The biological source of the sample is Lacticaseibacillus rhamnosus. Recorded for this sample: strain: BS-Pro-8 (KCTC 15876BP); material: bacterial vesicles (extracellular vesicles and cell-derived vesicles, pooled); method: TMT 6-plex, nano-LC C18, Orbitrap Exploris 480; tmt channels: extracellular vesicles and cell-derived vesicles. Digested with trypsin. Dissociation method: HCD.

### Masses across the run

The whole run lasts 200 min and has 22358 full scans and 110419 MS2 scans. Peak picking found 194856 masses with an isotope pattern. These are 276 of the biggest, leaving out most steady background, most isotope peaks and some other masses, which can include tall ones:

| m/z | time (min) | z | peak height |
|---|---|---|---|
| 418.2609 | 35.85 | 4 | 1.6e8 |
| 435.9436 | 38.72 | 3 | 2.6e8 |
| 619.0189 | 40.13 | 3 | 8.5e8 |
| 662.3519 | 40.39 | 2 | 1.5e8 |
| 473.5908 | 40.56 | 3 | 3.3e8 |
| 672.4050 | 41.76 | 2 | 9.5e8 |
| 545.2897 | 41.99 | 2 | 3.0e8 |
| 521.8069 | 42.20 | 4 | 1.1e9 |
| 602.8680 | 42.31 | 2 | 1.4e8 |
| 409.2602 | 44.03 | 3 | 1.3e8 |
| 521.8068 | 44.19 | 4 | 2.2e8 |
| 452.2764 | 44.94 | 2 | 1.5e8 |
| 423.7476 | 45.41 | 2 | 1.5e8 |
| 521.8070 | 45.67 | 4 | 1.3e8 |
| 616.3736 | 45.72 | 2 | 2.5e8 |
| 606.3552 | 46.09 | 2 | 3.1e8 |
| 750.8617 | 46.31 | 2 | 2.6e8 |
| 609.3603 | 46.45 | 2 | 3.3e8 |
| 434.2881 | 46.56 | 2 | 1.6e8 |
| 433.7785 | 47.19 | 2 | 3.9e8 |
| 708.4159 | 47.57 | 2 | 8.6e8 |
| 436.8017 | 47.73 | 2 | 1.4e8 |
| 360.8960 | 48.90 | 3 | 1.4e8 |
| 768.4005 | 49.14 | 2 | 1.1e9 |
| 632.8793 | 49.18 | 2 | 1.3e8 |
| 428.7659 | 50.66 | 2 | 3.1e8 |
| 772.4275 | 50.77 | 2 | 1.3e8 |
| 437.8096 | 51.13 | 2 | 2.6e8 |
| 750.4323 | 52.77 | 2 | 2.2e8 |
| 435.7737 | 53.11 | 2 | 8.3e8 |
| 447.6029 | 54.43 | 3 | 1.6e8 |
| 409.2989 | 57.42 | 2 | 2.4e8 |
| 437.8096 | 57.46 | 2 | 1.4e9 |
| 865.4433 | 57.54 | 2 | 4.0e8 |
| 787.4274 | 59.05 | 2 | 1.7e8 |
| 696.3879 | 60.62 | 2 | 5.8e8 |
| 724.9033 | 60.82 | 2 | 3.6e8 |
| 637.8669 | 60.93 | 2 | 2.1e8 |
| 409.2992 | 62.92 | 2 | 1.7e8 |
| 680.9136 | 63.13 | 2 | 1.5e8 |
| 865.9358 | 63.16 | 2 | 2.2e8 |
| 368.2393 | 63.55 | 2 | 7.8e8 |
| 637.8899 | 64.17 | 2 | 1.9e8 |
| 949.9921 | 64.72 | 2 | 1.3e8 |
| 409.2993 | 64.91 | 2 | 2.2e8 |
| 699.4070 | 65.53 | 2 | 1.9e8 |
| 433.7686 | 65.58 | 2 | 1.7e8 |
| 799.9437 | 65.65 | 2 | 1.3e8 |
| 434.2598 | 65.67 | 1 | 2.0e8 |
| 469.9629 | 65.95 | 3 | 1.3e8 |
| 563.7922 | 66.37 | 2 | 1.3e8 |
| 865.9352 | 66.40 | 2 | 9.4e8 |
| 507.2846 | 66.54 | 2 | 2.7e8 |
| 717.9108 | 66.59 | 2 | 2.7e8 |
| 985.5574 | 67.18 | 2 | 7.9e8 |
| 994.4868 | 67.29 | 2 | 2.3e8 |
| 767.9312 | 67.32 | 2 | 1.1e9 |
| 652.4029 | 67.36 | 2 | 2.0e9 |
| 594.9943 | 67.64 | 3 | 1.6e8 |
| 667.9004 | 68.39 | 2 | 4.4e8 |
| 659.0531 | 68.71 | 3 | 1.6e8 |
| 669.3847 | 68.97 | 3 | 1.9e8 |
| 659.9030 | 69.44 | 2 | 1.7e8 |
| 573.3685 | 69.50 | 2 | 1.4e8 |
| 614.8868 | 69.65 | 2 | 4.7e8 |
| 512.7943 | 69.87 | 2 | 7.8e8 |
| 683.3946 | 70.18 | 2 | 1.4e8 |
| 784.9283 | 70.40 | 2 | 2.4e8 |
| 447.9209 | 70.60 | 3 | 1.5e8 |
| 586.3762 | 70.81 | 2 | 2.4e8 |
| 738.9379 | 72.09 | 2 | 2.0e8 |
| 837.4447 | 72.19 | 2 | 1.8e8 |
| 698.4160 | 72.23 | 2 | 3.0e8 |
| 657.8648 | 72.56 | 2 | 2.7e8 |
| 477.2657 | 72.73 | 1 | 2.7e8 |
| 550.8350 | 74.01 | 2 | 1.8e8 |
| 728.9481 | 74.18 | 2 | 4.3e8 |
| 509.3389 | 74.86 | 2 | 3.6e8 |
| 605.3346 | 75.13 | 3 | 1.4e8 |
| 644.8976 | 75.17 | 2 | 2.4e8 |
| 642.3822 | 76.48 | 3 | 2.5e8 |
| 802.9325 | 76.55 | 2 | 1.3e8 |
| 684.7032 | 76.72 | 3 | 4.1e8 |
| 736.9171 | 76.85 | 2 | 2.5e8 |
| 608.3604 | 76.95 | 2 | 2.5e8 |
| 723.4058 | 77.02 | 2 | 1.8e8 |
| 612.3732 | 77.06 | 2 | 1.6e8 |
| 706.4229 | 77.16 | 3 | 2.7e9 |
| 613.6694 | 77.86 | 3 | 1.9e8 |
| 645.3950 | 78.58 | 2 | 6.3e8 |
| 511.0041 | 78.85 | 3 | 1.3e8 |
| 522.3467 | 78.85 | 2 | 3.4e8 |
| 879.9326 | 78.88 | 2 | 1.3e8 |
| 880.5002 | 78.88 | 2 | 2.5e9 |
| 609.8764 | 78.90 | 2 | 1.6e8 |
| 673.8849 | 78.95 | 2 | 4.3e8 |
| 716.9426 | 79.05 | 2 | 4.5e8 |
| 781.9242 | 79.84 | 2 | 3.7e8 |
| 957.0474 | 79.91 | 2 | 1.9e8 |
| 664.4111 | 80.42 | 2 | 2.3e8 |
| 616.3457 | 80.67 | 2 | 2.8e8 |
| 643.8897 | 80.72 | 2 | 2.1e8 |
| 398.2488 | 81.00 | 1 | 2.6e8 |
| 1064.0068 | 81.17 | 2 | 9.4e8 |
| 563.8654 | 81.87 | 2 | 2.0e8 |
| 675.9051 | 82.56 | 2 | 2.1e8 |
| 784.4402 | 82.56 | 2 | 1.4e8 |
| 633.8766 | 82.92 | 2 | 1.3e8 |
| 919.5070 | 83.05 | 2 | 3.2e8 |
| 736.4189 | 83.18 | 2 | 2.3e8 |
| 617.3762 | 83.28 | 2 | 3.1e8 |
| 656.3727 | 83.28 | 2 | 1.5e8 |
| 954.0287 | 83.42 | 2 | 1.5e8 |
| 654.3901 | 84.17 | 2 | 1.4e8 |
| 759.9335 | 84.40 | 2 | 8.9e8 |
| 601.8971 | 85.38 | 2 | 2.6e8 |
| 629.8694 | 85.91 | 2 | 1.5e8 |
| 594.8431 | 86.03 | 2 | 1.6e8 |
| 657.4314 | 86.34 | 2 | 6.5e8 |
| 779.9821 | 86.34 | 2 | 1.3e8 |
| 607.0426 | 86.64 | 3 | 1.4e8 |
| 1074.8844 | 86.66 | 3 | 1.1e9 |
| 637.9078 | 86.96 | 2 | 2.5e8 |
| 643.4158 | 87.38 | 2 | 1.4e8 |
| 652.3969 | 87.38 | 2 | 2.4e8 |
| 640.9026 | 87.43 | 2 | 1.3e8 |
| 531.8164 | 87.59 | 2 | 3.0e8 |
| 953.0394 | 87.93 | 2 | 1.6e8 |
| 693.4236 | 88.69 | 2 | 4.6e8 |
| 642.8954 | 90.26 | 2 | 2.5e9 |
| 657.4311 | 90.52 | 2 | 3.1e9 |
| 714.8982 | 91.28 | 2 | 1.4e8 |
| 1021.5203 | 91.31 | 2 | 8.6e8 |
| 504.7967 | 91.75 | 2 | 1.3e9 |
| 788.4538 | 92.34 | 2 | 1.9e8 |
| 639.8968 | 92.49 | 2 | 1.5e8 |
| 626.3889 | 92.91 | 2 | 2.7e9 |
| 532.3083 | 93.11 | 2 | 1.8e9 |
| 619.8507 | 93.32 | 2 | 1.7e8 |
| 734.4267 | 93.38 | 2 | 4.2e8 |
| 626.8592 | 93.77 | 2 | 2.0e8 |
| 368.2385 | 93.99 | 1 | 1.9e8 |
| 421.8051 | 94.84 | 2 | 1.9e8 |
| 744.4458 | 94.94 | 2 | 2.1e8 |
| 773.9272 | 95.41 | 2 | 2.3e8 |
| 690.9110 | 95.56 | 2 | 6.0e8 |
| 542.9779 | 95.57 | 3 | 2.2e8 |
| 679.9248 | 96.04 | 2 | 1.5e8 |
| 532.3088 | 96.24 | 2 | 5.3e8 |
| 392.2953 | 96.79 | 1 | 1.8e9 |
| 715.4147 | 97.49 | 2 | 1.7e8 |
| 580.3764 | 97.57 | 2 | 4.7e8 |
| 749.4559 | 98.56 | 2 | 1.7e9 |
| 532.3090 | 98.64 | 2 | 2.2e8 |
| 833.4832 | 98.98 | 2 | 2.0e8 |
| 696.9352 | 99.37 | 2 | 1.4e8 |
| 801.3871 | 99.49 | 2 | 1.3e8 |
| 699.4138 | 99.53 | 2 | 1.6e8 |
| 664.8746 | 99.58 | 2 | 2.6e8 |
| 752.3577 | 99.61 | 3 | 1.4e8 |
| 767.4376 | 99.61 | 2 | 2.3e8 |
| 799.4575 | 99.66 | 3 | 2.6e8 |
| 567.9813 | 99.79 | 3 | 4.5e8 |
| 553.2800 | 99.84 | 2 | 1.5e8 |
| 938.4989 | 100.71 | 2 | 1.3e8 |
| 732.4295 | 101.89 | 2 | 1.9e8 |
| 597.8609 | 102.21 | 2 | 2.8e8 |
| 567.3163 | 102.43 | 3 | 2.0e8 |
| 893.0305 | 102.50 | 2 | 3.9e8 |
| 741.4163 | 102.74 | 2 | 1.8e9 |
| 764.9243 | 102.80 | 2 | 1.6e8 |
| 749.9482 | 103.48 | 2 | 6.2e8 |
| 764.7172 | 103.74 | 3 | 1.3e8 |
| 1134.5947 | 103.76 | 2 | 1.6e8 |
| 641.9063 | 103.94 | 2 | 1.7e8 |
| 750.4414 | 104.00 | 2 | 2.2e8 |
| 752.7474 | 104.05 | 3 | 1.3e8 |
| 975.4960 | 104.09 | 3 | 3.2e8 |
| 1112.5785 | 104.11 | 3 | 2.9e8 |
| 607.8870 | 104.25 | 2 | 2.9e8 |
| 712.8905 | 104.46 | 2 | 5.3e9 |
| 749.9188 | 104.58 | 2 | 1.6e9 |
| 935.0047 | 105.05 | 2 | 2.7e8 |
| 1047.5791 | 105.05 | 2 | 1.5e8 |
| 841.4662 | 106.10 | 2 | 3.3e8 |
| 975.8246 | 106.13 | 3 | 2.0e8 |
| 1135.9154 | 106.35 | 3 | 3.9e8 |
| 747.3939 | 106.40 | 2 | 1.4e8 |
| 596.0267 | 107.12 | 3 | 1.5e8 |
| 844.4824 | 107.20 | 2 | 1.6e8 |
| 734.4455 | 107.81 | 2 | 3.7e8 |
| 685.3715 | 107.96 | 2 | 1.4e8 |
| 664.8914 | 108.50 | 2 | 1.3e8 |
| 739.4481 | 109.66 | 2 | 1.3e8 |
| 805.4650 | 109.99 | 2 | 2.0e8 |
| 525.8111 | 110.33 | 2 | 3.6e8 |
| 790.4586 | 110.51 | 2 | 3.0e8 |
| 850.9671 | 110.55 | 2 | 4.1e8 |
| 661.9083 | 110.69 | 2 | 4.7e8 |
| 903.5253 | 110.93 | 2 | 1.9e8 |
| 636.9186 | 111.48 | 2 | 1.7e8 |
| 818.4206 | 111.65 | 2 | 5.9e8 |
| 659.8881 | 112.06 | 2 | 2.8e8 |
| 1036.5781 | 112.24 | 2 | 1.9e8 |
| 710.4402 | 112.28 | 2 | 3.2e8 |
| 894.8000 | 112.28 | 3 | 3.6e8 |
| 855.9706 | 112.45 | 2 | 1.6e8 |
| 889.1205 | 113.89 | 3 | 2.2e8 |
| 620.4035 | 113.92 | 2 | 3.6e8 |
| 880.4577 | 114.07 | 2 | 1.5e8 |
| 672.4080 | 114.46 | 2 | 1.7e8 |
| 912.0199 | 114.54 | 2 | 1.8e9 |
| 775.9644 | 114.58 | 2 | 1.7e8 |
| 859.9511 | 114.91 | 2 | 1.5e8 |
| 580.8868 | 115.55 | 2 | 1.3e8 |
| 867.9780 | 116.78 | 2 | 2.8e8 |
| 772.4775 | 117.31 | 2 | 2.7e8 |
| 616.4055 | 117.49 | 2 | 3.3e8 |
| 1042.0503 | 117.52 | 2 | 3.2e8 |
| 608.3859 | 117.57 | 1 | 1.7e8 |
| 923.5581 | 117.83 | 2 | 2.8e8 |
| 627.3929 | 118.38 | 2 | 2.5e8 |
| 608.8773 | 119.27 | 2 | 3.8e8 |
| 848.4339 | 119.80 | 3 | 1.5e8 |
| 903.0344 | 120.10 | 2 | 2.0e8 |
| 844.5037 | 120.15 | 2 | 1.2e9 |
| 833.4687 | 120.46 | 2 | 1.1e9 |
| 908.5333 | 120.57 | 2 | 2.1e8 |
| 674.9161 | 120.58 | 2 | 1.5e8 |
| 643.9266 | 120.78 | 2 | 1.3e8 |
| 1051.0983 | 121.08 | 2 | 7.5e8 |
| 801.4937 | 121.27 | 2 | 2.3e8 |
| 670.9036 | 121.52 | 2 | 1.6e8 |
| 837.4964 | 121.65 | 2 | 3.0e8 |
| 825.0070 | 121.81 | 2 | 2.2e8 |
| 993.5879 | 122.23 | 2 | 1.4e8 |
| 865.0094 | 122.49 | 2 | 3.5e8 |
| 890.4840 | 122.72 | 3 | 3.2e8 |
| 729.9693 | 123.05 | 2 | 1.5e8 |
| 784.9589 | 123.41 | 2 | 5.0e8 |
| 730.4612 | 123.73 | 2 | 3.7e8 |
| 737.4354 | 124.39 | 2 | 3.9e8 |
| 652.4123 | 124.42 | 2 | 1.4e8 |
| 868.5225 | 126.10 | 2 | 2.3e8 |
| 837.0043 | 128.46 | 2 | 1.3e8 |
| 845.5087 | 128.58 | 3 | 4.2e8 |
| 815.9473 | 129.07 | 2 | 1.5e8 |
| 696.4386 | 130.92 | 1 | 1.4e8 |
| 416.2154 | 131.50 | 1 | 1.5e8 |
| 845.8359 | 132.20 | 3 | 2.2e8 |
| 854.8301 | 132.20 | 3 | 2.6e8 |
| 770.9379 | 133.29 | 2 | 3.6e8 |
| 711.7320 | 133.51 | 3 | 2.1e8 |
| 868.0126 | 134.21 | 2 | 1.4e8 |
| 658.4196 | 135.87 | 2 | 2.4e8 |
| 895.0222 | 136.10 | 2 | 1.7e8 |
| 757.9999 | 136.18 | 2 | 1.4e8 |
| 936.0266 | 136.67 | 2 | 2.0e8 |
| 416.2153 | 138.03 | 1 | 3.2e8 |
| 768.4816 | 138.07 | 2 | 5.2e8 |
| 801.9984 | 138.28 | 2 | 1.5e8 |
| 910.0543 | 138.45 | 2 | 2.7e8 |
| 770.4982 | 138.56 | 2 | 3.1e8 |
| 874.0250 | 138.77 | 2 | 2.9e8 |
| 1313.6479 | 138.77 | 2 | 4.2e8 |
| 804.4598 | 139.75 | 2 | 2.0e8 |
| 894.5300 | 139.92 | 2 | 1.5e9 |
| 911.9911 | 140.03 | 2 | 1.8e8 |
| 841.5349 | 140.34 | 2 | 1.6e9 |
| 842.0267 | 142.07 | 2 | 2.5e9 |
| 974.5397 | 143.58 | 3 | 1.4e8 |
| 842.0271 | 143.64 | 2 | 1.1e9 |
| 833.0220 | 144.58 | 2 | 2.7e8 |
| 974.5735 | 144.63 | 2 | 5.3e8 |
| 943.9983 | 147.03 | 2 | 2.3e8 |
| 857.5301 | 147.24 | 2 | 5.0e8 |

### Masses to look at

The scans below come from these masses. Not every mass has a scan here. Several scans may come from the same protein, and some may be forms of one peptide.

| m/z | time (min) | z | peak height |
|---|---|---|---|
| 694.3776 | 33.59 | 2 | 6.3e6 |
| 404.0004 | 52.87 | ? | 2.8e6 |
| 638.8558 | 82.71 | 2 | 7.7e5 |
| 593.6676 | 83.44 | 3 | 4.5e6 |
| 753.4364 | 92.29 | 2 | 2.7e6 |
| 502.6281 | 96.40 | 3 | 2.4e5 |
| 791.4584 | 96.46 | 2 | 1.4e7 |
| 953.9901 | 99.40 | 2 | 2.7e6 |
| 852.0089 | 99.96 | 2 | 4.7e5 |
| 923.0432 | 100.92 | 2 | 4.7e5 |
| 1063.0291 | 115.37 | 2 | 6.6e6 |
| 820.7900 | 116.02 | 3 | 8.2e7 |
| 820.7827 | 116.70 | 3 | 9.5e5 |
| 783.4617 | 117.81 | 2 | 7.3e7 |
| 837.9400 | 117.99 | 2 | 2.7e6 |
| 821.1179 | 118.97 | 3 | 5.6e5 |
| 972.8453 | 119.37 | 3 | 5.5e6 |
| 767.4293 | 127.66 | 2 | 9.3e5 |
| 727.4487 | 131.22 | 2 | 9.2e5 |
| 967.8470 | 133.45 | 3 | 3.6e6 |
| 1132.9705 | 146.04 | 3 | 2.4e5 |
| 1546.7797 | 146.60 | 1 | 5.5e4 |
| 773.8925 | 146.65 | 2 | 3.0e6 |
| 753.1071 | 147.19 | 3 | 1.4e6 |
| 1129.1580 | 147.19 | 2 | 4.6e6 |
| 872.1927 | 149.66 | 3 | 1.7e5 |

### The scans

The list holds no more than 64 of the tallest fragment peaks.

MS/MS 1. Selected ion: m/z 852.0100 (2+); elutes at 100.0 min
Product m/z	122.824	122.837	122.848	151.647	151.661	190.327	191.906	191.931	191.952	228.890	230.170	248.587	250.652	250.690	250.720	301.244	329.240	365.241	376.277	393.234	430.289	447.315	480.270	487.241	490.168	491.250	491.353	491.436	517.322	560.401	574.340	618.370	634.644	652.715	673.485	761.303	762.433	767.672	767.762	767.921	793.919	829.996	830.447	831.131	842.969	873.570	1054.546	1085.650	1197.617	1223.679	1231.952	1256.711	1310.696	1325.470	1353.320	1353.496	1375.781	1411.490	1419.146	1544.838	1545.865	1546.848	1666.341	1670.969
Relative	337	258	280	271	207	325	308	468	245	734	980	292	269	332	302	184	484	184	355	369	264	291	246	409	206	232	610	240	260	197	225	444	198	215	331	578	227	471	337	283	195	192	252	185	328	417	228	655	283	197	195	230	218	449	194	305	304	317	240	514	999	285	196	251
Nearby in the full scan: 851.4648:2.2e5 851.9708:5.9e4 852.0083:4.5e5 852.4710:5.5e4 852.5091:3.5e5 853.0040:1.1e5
Possible sequences:
* (tmt)-VTSTPDAELIAK(tmt) (prob. 99%)
Protein: Aminopeptidase (BWR10_02515, A0AAX0K401)
Identified fragments:
- intact tag, 230.170
- a1, 301.244
- b1, 329.240
- y1, 376.277
- b2, 430.289
- y2, 447.315
- b3, 517.322
- y3, 560.401
- b4, 618.370
- y4, 673.485
- b6, 830.447
- y6, 873.570
- y8, 1085.650
- b10, 1256.711

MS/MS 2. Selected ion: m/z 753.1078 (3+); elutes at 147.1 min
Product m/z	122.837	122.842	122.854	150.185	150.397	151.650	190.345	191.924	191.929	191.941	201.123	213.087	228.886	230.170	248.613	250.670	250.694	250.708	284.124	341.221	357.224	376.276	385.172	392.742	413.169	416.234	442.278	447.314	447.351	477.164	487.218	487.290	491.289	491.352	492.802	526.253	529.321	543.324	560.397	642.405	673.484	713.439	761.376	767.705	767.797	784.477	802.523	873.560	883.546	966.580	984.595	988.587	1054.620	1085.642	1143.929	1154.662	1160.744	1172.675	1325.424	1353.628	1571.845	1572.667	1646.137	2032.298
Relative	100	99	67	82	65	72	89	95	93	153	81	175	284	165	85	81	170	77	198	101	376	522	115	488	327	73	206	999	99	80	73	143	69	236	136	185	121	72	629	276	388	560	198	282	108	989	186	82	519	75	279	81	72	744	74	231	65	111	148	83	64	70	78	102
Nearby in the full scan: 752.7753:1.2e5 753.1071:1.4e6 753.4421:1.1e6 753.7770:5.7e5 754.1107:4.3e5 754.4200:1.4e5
Relative to scan 1, the neutral mass is about 554.30 Da heavier. Recurring here: that scan's y1, y2, y3, y4, y6 and y8. Shifted by that mass: scan 1's b1 to 883.546 (b7 here), b2 to 984.595 (b8 here), b4 to 1172.675 (b10 here).
Possible sequences:
* (tmt)-ADILAAVTSTPDAELIAK(tmt) (prob. 99%)
Protein: Aminopeptidase (BWR10_02515, A0AAX0K401)
Identified fragments:
- int VT, 201.123
- int PD, 213.087
- intact tag, 230.170
- int PDA, 284.124
- y1, 376.276
- int TPDA, 385.172
- int PDAE, 413.169
- b2, 416.234
- y2, 447.314
- int PDAEL, 526.253
- b3, 529.321
- y8 2+, 543.324
- y3, 560.397
- b4, 642.405
- y4, 673.484
- b5, 713.439
- b6, 784.477
- y5, 802.523
- y6, 873.560
- b7, 883.546
- b8-H2O, 966.580
- b8, 984.595
- y7, 988.587
- y8, 1085.642
- b10-H2O, 1154.662
- b10, 1172.675

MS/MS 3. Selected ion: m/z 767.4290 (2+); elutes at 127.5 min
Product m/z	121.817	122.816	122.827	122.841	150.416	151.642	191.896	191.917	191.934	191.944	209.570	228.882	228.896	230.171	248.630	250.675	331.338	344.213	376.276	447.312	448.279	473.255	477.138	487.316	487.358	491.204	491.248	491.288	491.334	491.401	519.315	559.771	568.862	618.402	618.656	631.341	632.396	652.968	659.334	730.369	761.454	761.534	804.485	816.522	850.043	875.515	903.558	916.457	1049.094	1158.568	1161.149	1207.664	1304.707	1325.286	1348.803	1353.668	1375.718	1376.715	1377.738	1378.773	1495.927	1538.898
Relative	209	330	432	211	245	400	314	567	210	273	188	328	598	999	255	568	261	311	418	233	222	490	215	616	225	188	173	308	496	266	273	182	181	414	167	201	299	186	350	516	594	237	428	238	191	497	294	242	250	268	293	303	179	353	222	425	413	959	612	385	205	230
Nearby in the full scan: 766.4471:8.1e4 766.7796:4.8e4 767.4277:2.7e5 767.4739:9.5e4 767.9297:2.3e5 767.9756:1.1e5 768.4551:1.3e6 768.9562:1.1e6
Possible sequences:
* (tmt)-NEWAWLEK(tmt) (prob. 99%)
Protein: Aminopeptidase (BWR10_02515, A0AAX0K401)
Identified fragments:
- intact tag, 230.171
- b1, 344.213
- y1, 376.276
- b2, 473.255
- y2-H2O, 487.316
- y3, 618.402
- a3, 631.341
- b3, 659.334
- b4, 730.369
- y4, 804.485
- y5, 875.515
- b5, 916.457
- b7, 1158.568

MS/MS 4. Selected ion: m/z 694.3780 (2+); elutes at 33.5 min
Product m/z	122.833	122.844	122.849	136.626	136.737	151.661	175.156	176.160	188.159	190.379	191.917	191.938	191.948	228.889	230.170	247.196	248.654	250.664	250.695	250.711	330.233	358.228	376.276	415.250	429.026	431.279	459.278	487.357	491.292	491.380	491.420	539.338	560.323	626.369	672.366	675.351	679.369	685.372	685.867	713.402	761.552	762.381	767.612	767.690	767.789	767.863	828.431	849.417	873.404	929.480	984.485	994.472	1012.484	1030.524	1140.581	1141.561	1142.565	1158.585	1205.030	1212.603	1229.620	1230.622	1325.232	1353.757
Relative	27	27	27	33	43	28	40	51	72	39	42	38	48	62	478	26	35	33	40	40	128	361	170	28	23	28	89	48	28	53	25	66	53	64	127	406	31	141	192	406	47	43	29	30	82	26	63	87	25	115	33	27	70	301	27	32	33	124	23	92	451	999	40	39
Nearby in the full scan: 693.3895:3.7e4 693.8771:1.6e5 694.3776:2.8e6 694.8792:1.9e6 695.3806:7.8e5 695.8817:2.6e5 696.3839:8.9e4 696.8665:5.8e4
Possible sequences:
* (tmt)-QTTDSSYK(tmt) (prob. 99%)
Protein: Aminopeptidase (BWR10_02515, A0AAX0K401)
Identified fragments:
- intact tag, 230.170
- a1, 330.233
- b1, 358.228
- y1, 376.276
- a2, 431.279
- b2, 459.278
- y2, 539.338
- b3, 560.323
- y3, 626.369
- b4, 675.351
- prec-H2O 2+, 685.372
- prec-NH3 2+, 685.867
- y4, 713.402
- b5, 762.381
- y5, 828.431
- b6, 849.417
- y6, 929.480
- a7, 984.485
- b7-H2O, 994.472
- b7, 1012.484
- y7, 1030.524

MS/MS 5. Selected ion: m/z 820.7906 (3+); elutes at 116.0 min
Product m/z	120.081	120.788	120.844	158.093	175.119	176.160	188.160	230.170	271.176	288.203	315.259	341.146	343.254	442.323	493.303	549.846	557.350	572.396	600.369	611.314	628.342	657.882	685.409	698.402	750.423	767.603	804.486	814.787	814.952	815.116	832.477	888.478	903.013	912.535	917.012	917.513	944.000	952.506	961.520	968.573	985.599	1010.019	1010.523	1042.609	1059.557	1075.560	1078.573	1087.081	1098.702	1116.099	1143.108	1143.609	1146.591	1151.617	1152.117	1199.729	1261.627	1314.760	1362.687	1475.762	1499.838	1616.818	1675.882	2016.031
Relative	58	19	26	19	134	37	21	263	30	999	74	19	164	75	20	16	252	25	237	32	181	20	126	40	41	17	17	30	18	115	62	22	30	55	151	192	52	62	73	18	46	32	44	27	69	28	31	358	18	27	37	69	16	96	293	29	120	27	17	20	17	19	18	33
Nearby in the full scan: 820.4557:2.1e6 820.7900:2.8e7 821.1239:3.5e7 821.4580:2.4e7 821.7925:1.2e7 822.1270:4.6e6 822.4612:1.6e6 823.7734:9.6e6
Possible sequences:
* (tmt)-IVDQFENADTIK(tmt)PQDLR (prob. 99%)
Protein: Aminopeptidase (BWR10_02515, A0AAX0K401)
Identified fragments:
- immonium F, 120.081
- y1-NH3, 158.093
- y1, 175.119
- intact tag, 230.170
- y2-NH3, 271.176
- y2, 288.203
- a1, 315.259
- int PQD, 341.146
- b1, 343.254
- b2, 442.323
- y6 2+, 493.303
- y7 2+, 549.846
- b3, 557.350
- int TIK(tmt), 572.396
- y8 2+, 600.369
- y5-NH3, 611.314
- y5, 628.342
- y9 2+, 657.882
- b4, 685.409
- int K(tmt)PQD, 698.402
- y11 2+, 750.423
- a5, 804.486
- prec-H2O 3+, 814.787
- y12 2+, 814.952
- prec-NH3 3+, 815.116
- b5, 832.477
- y13 2+, 888.478
- b12 2+, 917.012
- b12 2+ isotope, 917.513
- y14-NH3 2+, 944.000
- y14 2+, 952.506
- b6, 961.520
- y6-NH3, 968.573
- y6, 985.599
- y15 2+, 1010.019
- y15 2+ isotope, 1010.523
- y16 2+, 1059.557
- b7, 1075.560
- b15-NH3 2+, 1078.573
- b15 2+, 1087.081
- b8, 1146.591
- y8, 1199.729
- b9, 1261.627
- y9, 1314.760
- b11, 1475.762
- y11, 1499.838

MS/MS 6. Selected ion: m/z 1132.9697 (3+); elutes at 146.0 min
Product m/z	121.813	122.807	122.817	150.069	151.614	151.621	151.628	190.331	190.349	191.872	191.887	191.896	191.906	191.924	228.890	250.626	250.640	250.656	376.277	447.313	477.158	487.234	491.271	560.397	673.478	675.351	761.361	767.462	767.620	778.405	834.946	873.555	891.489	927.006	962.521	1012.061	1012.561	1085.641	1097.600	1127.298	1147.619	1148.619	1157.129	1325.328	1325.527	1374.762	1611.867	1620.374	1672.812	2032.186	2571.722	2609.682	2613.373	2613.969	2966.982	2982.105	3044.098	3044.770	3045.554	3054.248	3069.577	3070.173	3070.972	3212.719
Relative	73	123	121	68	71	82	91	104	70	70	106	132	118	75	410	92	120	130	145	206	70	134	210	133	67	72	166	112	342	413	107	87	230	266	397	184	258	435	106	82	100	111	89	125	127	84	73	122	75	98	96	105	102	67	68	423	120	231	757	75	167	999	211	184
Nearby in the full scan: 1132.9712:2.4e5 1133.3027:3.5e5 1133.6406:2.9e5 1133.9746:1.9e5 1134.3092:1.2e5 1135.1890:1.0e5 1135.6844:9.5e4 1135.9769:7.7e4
Against scan 2, this peptide measures about 1139.59 Da heavier. Recurring here: that scan's y1, y2, y3, y4, y6 and y8.
Possible sequences:
* (tmt)-QTTDSSYK(tmt)ADILAAVTSTPDAELIAK(tmt) (prob. 99%)
Protein: Aminopeptidase (BWR10_02515, A0AAX0K401)
Identified fragments:
- y1, 376.277
- y2, 447.313
- y3, 560.397
- y4, 673.478
- b4, 675.351
- b10 2+, 778.405
- b11 2+, 834.946
- y6, 873.555
- b12 2+, 891.489
- b13 2+, 927.006
- b14 2+, 962.521
- b15 2+, 1012.061
- b15 2+ isotope, 1012.561
- y8, 1085.641
- b18-H2O 2+, 1147.619
- y11, 1374.762

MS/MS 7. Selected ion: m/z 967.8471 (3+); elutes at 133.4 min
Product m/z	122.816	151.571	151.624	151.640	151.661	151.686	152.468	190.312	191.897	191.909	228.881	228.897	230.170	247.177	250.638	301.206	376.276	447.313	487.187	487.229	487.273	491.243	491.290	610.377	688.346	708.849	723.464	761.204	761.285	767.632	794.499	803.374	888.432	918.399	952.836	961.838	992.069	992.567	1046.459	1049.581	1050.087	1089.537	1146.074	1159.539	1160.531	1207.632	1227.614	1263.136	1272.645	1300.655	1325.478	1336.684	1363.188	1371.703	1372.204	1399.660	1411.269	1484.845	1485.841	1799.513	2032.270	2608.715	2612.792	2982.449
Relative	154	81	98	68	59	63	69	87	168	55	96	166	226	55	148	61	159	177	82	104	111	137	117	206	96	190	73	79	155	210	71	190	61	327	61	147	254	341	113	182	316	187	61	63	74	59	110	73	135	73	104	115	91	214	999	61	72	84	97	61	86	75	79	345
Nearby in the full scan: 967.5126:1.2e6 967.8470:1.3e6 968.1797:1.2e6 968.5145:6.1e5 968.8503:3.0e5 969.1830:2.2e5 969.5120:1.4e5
Possible sequences:
* (tmt)-AGESNDDQLTRPYVLSMALYAK(tmt) via the M+1 peak (prob. 99%)
Protein: Aminopeptidase (BWR10_02515, A0AAX0K401)
Identified fragments:
- intact tag, 230.170
- b1, 301.206
- y1, 376.276
- y2, 447.313
- b3, 487.273
- y3, 610.377
- b5, 688.346
- b11 2+, 708.849
- y4, 723.464
- y5, 794.499
- b6, 803.374
- b7, 918.399
- prec-NH3 3+, 961.838
- y15 2+, 992.069
- y15 2+ isotope, 992.567
- b8, 1046.459
- y16 2+, 1049.581
- y16 2+ isotope, 1050.087
- b18 2+, 1089.537
- b19 2+, 1146.074
- b9, 1159.539
- y19 2+, 1207.632
- b20 2+, 1227.614
- b21 2+, 1263.136
- y21 2+, 1300.655
- b11-NH3, 1399.660
- y11, 1484.845
- y11 isotope, 1485.841

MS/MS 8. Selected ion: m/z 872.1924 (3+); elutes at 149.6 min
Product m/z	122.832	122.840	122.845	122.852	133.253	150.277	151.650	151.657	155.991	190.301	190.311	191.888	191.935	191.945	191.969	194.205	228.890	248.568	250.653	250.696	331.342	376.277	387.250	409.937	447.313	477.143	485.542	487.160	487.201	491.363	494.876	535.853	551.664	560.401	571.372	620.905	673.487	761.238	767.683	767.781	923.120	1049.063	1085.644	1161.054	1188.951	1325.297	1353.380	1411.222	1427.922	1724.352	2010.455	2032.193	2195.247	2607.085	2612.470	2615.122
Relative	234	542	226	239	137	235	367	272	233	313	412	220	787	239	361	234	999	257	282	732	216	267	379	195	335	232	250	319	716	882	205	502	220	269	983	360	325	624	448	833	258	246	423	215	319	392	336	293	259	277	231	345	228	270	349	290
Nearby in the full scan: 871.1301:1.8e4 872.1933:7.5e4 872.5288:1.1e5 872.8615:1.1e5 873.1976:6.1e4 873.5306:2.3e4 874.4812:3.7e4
Relative to scan 2, this peptide measures about 357.25 Da heavier. Shared peaks include scan 2's y1, y2, y3, y4 and y8.
Possible sequences:
* (tmt)-K(tmt)ADILAAVTSTPDAELIAK(tmt) (prob. 99%)
Protein: Aminopeptidase (BWR10_02515, A0AAX0K401)
Identified fragments:
- y1, 376.277
- b3 2+, 387.250
- y2, 447.313
- b6 2+, 535.853
- y3, 560.401
- b7 2+, 571.372
- b8 2+, 620.905
- y4, 673.487
- y8, 1085.644

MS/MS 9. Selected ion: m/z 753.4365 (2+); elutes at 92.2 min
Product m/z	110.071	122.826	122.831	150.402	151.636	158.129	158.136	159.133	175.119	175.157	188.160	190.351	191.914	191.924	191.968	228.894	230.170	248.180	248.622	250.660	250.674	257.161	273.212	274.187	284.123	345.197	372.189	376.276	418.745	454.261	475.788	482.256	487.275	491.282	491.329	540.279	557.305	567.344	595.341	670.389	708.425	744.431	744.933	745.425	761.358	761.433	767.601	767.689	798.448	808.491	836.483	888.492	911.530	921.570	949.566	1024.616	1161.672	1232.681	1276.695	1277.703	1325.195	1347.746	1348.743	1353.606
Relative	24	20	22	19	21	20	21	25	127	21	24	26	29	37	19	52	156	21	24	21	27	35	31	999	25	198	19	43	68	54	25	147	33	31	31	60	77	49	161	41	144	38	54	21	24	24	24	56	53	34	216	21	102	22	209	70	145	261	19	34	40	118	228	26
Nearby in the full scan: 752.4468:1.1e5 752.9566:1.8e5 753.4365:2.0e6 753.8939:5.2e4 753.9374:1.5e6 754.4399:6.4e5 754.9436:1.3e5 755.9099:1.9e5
Possible sequences:
* (tmt)-DHLLQLPADVR (prob. 99%)
Protein: Aminopeptidase (BWR10_02515, A0AAX0K401)
Identified fragments:
- immonium H, 110.071
- y1, 175.119
- intact tag, 230.170
- y2-NH3, 257.161
- y2, 274.187
- int PAD, 284.123
- b1, 345.197
- y3-NH3, 372.189
- b5 2+, 418.745
- a2, 454.261
- b2, 482.256
- y5-NH3, 540.279
- y5, 557.305
- a3, 567.344
- b3, 595.341
- y6, 670.389
- b4, 708.425
- prec-H2O 2+, 744.431
- prec-H2O 2+ isotope, 744.933
- y7, 798.448
- a5, 808.491
- b5, 836.483
- y8, 911.530
- a6, 921.570
- b6, 949.566
- y9, 1024.616
- y10, 1161.672
- b9, 1232.681

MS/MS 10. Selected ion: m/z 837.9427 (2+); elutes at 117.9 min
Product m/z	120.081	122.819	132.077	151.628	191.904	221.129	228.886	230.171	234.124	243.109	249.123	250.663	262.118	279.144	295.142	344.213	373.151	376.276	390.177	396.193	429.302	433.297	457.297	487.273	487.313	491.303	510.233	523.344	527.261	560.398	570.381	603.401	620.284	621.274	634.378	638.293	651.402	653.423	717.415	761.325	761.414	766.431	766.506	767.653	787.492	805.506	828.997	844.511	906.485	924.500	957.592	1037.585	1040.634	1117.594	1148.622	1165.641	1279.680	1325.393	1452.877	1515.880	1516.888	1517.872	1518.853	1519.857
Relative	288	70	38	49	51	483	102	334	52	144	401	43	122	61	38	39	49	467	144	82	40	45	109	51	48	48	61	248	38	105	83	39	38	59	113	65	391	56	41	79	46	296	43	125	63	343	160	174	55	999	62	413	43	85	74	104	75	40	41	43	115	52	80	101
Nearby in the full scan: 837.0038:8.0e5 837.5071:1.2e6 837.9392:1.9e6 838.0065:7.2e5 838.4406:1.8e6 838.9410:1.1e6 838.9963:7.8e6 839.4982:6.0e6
Possible sequences:
* TFFNQLSADQFK(tmt) (prob. 99%)
Protein: Aminopeptidase (BWR10_02515, A0AAX0K401)
Identified fragments:
- immonium F, 120.081
- a2, 221.129
- intact tag, 230.171
- int FN-CO, 234.124
- int NQ, 243.109
- b2, 249.123
- int FN, 262.118
- int FF, 295.142
- y1, 376.276
- int FNQ, 390.177
- b3, 396.193
- b4, 510.233
- y2, 523.344
- b5-H2O, 620.284
- y3-NH3, 634.378
- b5, 638.293
- y3, 651.402
- y4, 766.431
- y6-H2O, 906.485
- y6, 924.500
- y7, 1037.585
- y8-NH3, 1148.622
- y8, 1165.641
- y9, 1279.680

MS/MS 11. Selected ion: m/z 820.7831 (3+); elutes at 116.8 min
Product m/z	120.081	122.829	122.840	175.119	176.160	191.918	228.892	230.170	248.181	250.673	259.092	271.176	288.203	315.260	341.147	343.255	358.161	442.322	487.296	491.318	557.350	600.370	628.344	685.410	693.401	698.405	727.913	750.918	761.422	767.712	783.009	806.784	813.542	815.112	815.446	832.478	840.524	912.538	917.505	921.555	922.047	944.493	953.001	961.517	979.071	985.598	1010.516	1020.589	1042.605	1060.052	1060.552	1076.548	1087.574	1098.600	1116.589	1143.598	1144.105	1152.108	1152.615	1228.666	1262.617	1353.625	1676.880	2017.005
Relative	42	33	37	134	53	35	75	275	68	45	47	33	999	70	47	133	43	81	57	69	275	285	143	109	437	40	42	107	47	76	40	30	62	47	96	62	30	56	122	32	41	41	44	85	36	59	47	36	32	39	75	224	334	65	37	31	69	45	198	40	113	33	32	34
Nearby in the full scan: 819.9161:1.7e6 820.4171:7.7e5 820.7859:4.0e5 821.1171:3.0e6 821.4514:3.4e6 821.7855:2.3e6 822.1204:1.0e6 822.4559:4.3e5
The same precursor as scan 5. The peaks in common include scan 5's b4, b5, b6, y1, y2, y5, y6 and y8 2+.
Possible sequences:
* (tmt)-IVDQFENADTIK(tmt)PQDLR (prob. 90%)
Protein: Aminopeptidase (BWR10_02515, A0AAX0K401)
Identified fragments:
- immonium F, 120.081
- y1, 175.119
- intact tag, 230.170
- y2-NH3, 271.176
- y2, 288.203
- a1, 315.260
- int PQD, 341.147
- b1, 343.255
- b2, 442.322
- b3, 557.350
- y8 2+, 600.370
- y5, 628.344
- b4, 685.410
- y10 2+, 693.401
- int K(tmt)PQD, 698.405
- prec-NH3 3+, 815.112
- b5-NH3, 815.446
- b5, 832.478
- b6-NH3, 944.493
- b6, 961.517
- y6, 985.598

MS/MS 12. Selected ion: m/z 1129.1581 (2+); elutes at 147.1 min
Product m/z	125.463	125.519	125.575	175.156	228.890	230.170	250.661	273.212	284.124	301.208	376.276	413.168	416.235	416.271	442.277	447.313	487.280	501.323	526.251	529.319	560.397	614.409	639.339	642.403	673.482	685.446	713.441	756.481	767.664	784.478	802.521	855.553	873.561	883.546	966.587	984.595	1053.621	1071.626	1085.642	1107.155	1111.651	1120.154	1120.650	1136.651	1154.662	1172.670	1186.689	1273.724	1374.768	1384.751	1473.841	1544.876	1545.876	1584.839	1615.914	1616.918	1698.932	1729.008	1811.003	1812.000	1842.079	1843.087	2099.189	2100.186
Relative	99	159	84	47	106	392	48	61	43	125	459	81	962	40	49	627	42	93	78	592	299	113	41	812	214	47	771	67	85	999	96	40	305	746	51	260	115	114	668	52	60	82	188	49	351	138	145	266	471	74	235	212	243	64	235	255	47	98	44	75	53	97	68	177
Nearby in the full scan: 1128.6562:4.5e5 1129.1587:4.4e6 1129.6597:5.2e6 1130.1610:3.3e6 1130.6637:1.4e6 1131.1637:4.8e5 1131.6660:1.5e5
Same neutral mass as scan 2, at another charge and at about the same time. Shared peaks include scan 2's b10, y1, y2, y3, y4, y5, y6 and y8.
Possible sequences:
* (tmt)-ADILAAVTSTPDAELIAK(tmt) (prob. 99%)
Protein: Aminopeptidase (BWR10_02515, A0AAX0K401)
Identified fragments:
- intact tag, 230.170
- a1, 273.212
- int PDA, 284.124
- b1, 301.208
- y1, 376.276
- int PDAE, 413.168
- b2, 416.235
- y2, 447.313
- a3, 501.323
- int PDAEL, 526.251
- b3, 529.319
- y3, 560.397
- a4, 614.409
- int PDAELI, 639.339
- b4, 642.403
- y4, 673.482
- a5, 685.446
- b5, 713.441
- a6, 756.481
- b6, 784.478
- y5, 802.521
- y6-H2O, 855.553
- y6, 873.561
- b7, 883.546
- b8-H2O, 966.587
- b8, 984.595
- b9-H2O, 1053.621
- b9, 1071.626
- y8, 1085.642
- prec-H2O 2+, 1120.154
- prec-NH3 2+, 1120.650
- b10-H2O, 1154.662
- b10, 1172.670
- y9, 1186.689
- y10, 1273.724
- y11, 1374.768
- b12, 1384.751
- y12, 1473.841
- y13, 1544.876
- y13 isotope, 1545.876
- b14, 1584.839
- y14, 1615.914
- y14 isotope, 1616.918
- y15, 1729.008
- b16, 1811.003
- b16 isotope, 1812.000
- y16, 1842.079
- y16 isotope, 1843.087

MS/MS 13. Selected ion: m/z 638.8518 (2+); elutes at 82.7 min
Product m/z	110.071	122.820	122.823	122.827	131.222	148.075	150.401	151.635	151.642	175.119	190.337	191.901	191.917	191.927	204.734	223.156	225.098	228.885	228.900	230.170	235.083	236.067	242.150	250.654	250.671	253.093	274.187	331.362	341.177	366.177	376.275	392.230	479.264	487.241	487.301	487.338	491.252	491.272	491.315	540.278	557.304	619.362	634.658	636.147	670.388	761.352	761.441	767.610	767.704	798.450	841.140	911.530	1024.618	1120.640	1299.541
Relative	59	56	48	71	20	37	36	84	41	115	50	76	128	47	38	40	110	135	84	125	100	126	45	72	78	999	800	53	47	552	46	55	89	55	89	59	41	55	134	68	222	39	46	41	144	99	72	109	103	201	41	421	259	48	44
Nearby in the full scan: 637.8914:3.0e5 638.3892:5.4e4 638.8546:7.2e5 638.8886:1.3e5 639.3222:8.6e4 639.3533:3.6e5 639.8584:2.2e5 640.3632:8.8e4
Against scan 9, the neutral mass is about 229.17 Da lighter. The peaks in common include scan 9's y1, y2, y5, y6, y7, y8 and y9. Moved by the same mass: that scan's b2 to 253.093, b3 to 366.177, b4 to 479.264.
Possible sequences:
* DHLLQLPADVR (prob. 99%)
Protein: Aminopeptidase (BWR10_02515, A0AAX0K401)
Identified fragments:
- immonium H, 110.071
- y1, 175.119
- a2, 225.098
- b2-H2O, 235.083
- int LQ, 242.150
- b2, 253.093
- y2, 274.187
- b3, 366.177
- b4, 479.264
- y5-NH3, 540.278
- y5, 557.304
- y6, 670.388
- y7, 798.450
- y8, 911.530
- y9, 1024.618

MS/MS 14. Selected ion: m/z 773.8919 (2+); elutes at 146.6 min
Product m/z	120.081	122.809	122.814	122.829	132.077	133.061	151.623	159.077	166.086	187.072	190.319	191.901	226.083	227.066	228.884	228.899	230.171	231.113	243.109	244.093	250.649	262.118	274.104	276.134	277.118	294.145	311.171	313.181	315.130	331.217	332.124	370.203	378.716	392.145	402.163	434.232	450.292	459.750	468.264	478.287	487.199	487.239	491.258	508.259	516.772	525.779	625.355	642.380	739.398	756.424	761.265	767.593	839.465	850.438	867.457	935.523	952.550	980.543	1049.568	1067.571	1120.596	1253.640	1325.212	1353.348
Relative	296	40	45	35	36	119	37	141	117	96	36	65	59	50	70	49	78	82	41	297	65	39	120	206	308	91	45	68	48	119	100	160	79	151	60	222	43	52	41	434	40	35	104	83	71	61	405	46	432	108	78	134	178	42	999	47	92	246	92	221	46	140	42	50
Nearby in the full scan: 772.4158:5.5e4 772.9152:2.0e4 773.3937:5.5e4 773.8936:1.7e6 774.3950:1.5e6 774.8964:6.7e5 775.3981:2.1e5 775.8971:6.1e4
Possible sequences:
* (tmt)-TFFNQLSADQF (prob. 99%)
Protein: Aminopeptidase (BWR10_02515, A0AAX0K401)
Identified fragments:
- immonium F, 120.081
- int SA, 159.077
- y1, 166.086
- int AD, 187.072
- intact tag, 230.171
- int NQ, 243.109
- int DQ, 244.093
- int FN, 262.118
- int SAD, 274.104
- y2-H2O, 276.134
- y2-NH3, 277.118
- y2, 294.145
- int ADQ, 315.130
- b1, 331.217
- y3-NH3, 392.145
- int SADQ, 402.163
- a2, 450.292
- b2, 478.287
- b3, 625.355
- b4, 739.398
- a5, 839.465
- b5-NH3, 850.438
- b5, 867.457
- a6, 952.550
- b6, 980.543
- b7-H2O, 1049.568
- b7, 1067.571
- b8-H2O, 1120.596
- b9, 1253.640

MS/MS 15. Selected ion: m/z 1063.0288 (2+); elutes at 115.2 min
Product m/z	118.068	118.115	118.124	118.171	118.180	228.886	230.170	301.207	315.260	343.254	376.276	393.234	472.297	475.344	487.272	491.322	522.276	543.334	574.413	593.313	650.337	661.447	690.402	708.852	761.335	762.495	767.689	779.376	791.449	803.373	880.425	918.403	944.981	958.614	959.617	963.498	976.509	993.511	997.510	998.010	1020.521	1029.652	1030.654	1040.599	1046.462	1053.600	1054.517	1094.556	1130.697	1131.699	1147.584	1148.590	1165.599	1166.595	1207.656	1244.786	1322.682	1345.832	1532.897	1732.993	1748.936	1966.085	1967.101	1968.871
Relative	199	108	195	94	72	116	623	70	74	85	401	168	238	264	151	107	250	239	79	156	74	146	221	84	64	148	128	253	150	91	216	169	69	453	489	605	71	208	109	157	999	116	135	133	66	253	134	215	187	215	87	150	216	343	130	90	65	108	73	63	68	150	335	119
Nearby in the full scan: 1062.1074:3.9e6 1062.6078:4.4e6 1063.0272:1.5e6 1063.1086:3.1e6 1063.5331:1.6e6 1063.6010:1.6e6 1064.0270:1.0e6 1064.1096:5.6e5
Possible sequences:
* (tmt)-AGESNDDQLTRPYVLSM (prob. 85%)
Protein: Aminopeptidase (BWR10_02515, A0AAX0K401)
Identified fragments:
- intact tag, 230.170
- b1, 301.207
- b3, 487.272
- b11 2+, 708.852
- b6, 803.373
- b7, 918.403
- b15 2+, 944.981
- b8, 1046.462
- prec-NH3 2+, 1054.517
- y10, 1207.656
- y11, 1322.682

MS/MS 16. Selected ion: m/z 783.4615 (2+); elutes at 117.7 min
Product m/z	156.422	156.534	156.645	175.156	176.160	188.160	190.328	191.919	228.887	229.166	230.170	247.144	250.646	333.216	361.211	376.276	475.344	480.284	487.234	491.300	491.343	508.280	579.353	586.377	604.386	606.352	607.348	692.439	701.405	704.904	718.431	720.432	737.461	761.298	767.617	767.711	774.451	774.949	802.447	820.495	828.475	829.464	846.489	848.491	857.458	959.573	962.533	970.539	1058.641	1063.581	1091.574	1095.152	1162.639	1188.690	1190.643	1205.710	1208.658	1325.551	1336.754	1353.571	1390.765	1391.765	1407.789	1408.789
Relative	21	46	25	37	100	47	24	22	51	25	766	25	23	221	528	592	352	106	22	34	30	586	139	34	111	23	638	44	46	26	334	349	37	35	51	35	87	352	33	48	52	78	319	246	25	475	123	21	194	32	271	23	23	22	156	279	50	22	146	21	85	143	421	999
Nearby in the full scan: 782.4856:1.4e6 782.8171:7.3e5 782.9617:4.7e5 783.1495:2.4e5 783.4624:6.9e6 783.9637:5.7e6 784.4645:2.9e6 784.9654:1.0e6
Possible sequences:
* (tmt)-MFVLQNEVK(tmt) (prob. 99%)
Protein: Aminopeptidase (BWR10_02515, A0AAX0K401)
Identified fragments:
- intact tag, 230.170
- int FV, 247.144
- a1, 333.216
- b1, 361.211
- y1, 376.276
- y2, 475.344
- b2, 508.280
- a3, 579.353
- y3-H2O, 586.377
- y3, 604.386
- b3, 607.348
- a4, 692.439
- y4-NH3, 701.405
- y4, 718.431
- b4, 720.432
- prec-H2O 2+, 774.451
- prec-NH3 2+, 774.949
- a5, 820.495
- y5-H2O, 828.475
- y5-NH3, 829.464
- y5, 846.489
- b5, 848.491
- y6, 959.573
- b6, 962.533
- y7, 1058.641
- a7, 1063.581
- b7, 1091.574
- y8-NH3, 1188.690
- b8, 1190.643
- y8, 1205.710

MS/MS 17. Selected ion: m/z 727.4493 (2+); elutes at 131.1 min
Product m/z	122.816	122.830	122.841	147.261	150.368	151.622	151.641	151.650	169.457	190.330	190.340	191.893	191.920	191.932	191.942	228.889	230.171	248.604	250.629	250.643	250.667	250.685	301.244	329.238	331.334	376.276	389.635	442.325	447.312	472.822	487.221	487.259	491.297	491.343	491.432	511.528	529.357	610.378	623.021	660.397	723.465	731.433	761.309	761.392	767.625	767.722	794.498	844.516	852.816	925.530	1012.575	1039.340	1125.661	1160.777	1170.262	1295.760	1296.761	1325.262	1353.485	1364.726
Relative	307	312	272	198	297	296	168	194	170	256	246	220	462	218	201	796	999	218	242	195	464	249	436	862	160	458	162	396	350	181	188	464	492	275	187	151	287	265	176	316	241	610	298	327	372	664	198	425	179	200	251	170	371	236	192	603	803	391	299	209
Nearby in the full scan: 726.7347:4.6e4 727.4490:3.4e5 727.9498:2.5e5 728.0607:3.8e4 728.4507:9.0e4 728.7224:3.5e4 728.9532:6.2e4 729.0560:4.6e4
Possible sequences:
* (tmt)-VLSMALYAK(tmt) (prob. 99%)
Protein: Aminopeptidase (BWR10_02515, A0AAX0K401)
Identified fragments:
- intact tag, 230.171
- a1, 301.244
- b1, 329.238
- y1, 376.276
- b2, 442.325
- y2, 447.312
- b3, 529.357
- y3, 610.378
- b4, 660.397
- y4, 723.465
- b5, 731.433
- y5, 794.498
- b6, 844.516
- y6, 925.530
- y7, 1012.575
- y8, 1125.661

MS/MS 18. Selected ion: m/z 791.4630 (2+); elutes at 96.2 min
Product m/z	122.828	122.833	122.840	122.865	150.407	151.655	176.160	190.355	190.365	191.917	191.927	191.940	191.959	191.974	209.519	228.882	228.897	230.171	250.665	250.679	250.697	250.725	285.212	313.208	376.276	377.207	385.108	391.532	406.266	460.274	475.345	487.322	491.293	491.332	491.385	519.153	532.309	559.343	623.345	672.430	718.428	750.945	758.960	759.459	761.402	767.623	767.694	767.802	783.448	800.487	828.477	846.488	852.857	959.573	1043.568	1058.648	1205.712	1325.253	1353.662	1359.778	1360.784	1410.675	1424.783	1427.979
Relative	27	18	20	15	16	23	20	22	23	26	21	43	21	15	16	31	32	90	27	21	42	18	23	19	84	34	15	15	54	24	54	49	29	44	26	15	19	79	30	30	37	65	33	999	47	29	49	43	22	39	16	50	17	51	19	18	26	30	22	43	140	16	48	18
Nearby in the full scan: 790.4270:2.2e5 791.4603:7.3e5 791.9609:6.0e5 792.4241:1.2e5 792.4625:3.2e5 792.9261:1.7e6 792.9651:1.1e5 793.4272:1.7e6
Against scan 16, the neutral mass is about 16.00 Da heavier. Recurring here: that scan's y1, y2, y4, y5, y6, y7 and y8. Moved by the same mass: that scan's b1 to 377.207, b3 to 623.345.
Possible sequences:
* (tmt)-M(ox)FVLQNEVK(tmt) (prob. 90%)
Protein: Aminopeptidase (BWR10_02515, A0AAX0K401)
Identified fragments:
- intact tag, 230.171
- y1, 376.276
- b1, 377.207
- b2-CH4SO, 460.274
- y2, 475.345
- b3-CH4SO, 559.343
- b3, 623.345
- b4-CH4SO, 672.430
- y4, 718.428
- prec-CH4SO 2+, 759.459
- b5-CH4SO, 800.487
- y5-H2O, 828.477
- y5, 846.488
- y6, 959.573
- b7-CH4SO, 1043.568
- y7, 1058.648
- y8, 1205.712

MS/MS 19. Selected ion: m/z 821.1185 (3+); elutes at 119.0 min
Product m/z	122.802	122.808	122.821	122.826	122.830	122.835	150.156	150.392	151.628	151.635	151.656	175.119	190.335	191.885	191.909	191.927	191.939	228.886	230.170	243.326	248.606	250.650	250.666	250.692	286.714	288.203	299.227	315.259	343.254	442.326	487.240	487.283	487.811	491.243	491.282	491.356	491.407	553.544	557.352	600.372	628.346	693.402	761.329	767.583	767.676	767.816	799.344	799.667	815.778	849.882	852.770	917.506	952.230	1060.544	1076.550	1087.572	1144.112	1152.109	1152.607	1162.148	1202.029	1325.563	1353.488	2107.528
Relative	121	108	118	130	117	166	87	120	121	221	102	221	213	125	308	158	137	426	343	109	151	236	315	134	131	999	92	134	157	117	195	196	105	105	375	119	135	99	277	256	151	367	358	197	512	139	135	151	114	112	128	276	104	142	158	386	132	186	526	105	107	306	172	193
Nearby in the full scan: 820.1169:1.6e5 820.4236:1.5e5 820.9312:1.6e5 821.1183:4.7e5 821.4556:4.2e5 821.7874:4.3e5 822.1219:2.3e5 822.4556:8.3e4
Compared with scan 5, the neutral mass is about 0.98 Da heavier. The peaks in common include scan 5's b1, b2, b3, y1, y2, y5 and y8 2+. Shifted by that mass, divided by the ion's charge: scan 5's b7 to 1076.550, b12 2+ to 917.506, b15 2+ to 1087.572.
Possible sequences:
* (tmt)-IVDQFEN(deam)ADTIK(tmt)PQDLR (prob. 95%)
Protein: Aminopeptidase (BWR10_02515, A0AAX0K401)
Identified fragments:
- y1, 175.119
- intact tag, 230.170
- y2, 288.203
- a1, 315.259
- b1, 343.254
- b2, 442.326
- b3, 557.352
- y8 2+, 600.372
- y5, 628.346
- y10 2+, 693.402
- b12 2+, 917.506
- b7, 1076.550
- b15 2+, 1087.572
- b16 2+, 1144.112

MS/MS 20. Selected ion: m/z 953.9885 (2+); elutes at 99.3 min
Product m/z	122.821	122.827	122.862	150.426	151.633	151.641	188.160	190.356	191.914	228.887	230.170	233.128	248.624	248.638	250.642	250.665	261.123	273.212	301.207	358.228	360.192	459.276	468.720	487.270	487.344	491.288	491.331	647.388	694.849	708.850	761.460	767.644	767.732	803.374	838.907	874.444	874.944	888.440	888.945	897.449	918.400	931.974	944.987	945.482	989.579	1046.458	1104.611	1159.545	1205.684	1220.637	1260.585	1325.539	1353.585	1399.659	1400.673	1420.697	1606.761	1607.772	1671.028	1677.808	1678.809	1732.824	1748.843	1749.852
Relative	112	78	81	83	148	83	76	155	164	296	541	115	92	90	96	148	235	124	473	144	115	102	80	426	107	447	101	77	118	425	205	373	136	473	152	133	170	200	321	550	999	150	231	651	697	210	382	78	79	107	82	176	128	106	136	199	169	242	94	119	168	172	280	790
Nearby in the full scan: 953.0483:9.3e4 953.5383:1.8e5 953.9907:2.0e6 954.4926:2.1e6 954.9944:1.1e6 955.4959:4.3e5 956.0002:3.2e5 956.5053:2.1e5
Against scan 15, this peptide measures about 218.08 Da lighter. Recurring here: scan 15's b1, b3, b6, b7, b8 and b11 2+. Shifted by that mass: scan 15's y10 to 989.579 (y8 here), y11 to 1104.611 (y9 here).
Possible sequences:
* (tmt)-AGESNDDQLTRPYVL (prob. 99%)
Protein: Aminopeptidase (BWR10_02515, A0AAX0K401)
Identified fragments:
- intact tag, 230.170
- int PY-CO, 233.128
- int PY, 261.123
- a1, 273.212
- b1, 301.207
- b2, 358.228
- int PYV, 360.192
- a3, 459.276
- b3, 487.270
- y4, 491.288
- y5, 647.388
- b11 2+, 708.850
- b6, 803.374
- b13 2+, 838.907
- b14 2+, 888.440
- b14 2+ isotope, 888.945
- b7, 918.400
- prec-H2O 2+, 944.987
- prec-NH3 2+, 945.482
- y8, 989.579
- b8, 1046.458
- y9, 1104.611
- b9, 1159.545
- b10, 1260.585
- b11-NH3, 1399.659
- b11-NH3 isotope, 1400.673
- y12, 1420.697
- y14, 1606.761
- y14 isotope, 1607.772

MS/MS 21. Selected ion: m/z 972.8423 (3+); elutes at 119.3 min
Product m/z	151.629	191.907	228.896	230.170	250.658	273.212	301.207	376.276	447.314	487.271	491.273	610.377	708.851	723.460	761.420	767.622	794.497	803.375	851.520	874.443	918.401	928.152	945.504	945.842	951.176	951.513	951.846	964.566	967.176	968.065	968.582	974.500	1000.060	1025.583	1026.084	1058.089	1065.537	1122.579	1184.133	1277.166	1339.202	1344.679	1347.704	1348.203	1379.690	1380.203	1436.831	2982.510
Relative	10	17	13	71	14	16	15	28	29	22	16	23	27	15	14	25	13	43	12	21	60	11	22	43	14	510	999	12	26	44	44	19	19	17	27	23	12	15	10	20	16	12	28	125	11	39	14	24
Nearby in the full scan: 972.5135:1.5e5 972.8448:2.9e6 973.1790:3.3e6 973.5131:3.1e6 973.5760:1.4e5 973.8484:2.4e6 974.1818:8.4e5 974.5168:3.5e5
Against scan 15, this peptide measures about 791.46 Da heavier. The peaks in common include that scan's b1, b3, b6, b7 and b11 2+.
Possible sequences:
* (tmt)-AGESNDDQLTRPYVLSM(ox)ALYAK(tmt) (prob. 90%)
Protein: Aminopeptidase (BWR10_02515, A0AAX0K401)
Identified fragments:
- intact tag, 230.170
- a1, 273.212
- b1, 301.207
- y1, 376.276
- y2, 447.314
- b3, 487.271
- y3, 610.377
- b11 2+, 708.851
- y4, 723.460
- y5, 794.497
- b6, 803.375
- b7, 918.401
- prec-CH4SO 3+, 951.513
- prec-CH4SO 3+ isotope, 951.846
- y7-CH4SO, 964.566
- prec-NH3 3+, 967.176
- y15-CH4SO 2+, 968.065
- y15 2+, 1000.060
- y11-CH4SO, 1436.831

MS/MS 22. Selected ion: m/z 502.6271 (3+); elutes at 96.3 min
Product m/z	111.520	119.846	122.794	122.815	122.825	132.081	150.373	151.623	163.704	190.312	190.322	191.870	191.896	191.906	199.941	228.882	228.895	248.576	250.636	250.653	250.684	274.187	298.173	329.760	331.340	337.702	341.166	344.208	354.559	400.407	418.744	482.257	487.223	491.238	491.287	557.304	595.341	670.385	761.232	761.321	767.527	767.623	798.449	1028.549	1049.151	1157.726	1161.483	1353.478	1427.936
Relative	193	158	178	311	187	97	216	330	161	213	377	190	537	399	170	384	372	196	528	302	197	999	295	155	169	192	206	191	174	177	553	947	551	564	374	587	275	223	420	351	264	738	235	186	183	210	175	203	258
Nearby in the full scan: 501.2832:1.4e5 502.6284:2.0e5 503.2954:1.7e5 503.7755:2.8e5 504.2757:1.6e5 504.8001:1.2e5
Same neutral mass as scan 9, at another charge, but 4 min later. The peaks in common include scan 9's b2, b3, b5 2+, y2, y5, y6 and y7.
Possible sequences:
* (tmt)-DHLLQLPADVR (prob. 99%)
Protein: Aminopeptidase (BWR10_02515, A0AAX0K401)
Identified fragments:
- y2, 274.187
- b3 2+, 298.173
- b5 2+, 418.744
- b2, 482.257
- y5, 557.304
- b3, 595.341
- y6, 670.385
- y7, 798.449

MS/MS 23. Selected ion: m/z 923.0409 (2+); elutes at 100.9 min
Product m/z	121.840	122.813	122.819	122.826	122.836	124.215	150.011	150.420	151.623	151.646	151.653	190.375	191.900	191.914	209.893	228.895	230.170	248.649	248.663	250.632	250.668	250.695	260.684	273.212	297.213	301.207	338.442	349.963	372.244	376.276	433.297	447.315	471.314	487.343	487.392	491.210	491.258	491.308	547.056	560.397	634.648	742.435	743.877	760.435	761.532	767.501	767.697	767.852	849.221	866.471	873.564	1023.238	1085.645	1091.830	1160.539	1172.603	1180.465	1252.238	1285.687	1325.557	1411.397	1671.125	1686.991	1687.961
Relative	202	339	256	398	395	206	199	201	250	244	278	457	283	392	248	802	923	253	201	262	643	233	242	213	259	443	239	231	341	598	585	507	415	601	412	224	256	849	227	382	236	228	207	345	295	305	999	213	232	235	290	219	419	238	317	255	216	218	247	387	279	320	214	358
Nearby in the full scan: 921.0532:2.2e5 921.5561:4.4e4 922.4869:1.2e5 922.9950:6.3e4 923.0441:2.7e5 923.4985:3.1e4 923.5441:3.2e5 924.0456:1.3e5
Relative to scan 1, the neutral mass is about 142.06 Da heavier. Shared peaks include scan 1's y1, y2, y3, y6 and y8. Moved by the same mass: that scan's b1 to 471.314 (b3 here), b4 to 760.435 (b6 here).
Possible sequences:
* (tmt)-AAVTSTPDAELIAK(tmt) (prob. 99%)
Protein: Aminopeptidase (BWR10_02515, A0AAX0K401)
Identified fragments:
- intact tag, 230.170
- a1, 273.212
- b1, 301.207
- b2, 372.244
- y1, 376.276
- y2, 447.315
- b3, 471.314
- y3, 560.397
- b6-H2O, 742.435
- b6, 760.435
- y6, 873.564
- y8, 1085.645
- b10, 1172.603
- b11, 1285.687

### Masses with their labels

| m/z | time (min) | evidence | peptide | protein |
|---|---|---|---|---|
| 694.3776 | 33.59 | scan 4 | (tmt)-QTTDSSYK(tmt) | Aminopeptidase (A0AAX0K401) |
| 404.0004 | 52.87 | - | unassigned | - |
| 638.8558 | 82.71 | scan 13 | DHLLQLPADVR | Aminopeptidase (A0AAX0K401) |
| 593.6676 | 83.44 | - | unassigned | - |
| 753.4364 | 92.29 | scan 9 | (tmt)-DHLLQLPADVR | Aminopeptidase (A0AAX0K401) |
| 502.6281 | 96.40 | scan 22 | (tmt)-DHLLQLPADVR | Aminopeptidase (A0AAX0K401) |
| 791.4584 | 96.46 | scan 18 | (tmt)-M(ox)FVLQNEVK(tmt) | Aminopeptidase (A0AAX0K401) |
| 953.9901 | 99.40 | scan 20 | (tmt)-AGESNDDQLTRPYVL | Aminopeptidase (A0AAX0K401) |
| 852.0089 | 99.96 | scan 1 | (tmt)-VTSTPDAELIAK(tmt) | Aminopeptidase (A0AAX0K401) |
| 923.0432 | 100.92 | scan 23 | (tmt)-AAVTSTPDAELIAK(tmt) | Aminopeptidase (A0AAX0K401) |
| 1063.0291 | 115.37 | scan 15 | (tmt)-AGESNDDQLTRPYVLSM | Aminopeptidase (A0AAX0K401) |
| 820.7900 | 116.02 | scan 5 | (tmt)-IVDQFENADTIK(tmt)PQDLR | Aminopeptidase (A0AAX0K401) |
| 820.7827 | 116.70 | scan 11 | (tmt)-IVDQFENADTIK(tmt)PQDLR | Aminopeptidase (A0AAX0K401) |
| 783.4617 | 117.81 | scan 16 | (tmt)-MFVLQNEVK(tmt) | Aminopeptidase (A0AAX0K401) |
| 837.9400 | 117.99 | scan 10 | TFFNQLSADQFK(tmt) | Aminopeptidase (A0AAX0K401) |
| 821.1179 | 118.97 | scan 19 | (tmt)-IVDQFEN(deam)ADTIK(tmt)PQDLR | Aminopeptidase (A0AAX0K401) |
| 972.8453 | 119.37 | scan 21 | (tmt)-AGESNDDQLTRPYVLSM(ox)ALYAK(tmt) | Aminopeptidase (A0AAX0K401) |
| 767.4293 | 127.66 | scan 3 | (tmt)-NEWAWLEK(tmt) | Aminopeptidase (A0AAX0K401) |
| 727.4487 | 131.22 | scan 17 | (tmt)-VLSMALYAK(tmt) | Aminopeptidase (A0AAX0K401) |
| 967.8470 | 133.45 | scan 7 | (tmt)-AGESNDDQLTRPYVLSMALYAK(tmt) via the M+1 peak | Aminopeptidase (A0AAX0K401) |
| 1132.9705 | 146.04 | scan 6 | (tmt)-QTTDSSYK(tmt)ADILAAVTSTPDAELIAK(tmt) | Aminopeptidase (A0AAX0K401) |
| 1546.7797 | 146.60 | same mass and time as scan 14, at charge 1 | (tmt)-TFFNQLSADQF | Aminopeptidase (A0AAX0K401) |
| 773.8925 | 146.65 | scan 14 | (tmt)-TFFNQLSADQF | Aminopeptidase (A0AAX0K401) |
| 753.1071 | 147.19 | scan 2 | (tmt)-ADILAAVTSTPDAELIAK(tmt) | Aminopeptidase (A0AAX0K401) |
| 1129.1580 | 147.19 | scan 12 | (tmt)-ADILAAVTSTPDAELIAK(tmt) | Aminopeptidase (A0AAX0K401) |
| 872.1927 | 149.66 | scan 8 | (tmt)-K(tmt)ADILAAVTSTPDAELIAK(tmt) | Aminopeptidase (A0AAX0K401) |

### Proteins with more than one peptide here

- Scans 1, 2, 3, 4, 5, 6, 7, 8, 9, 10, 11, 12, 13, 14, 15, 16, 17, 18, 19, 20, 21, 22 and 23: 16 peptides of Aminopeptidase (BWR10_02515, A0AAX0K401). These scans cover residues 605-616, 624-645, 662-681, 698-740 and 762-769 of its 844 residues.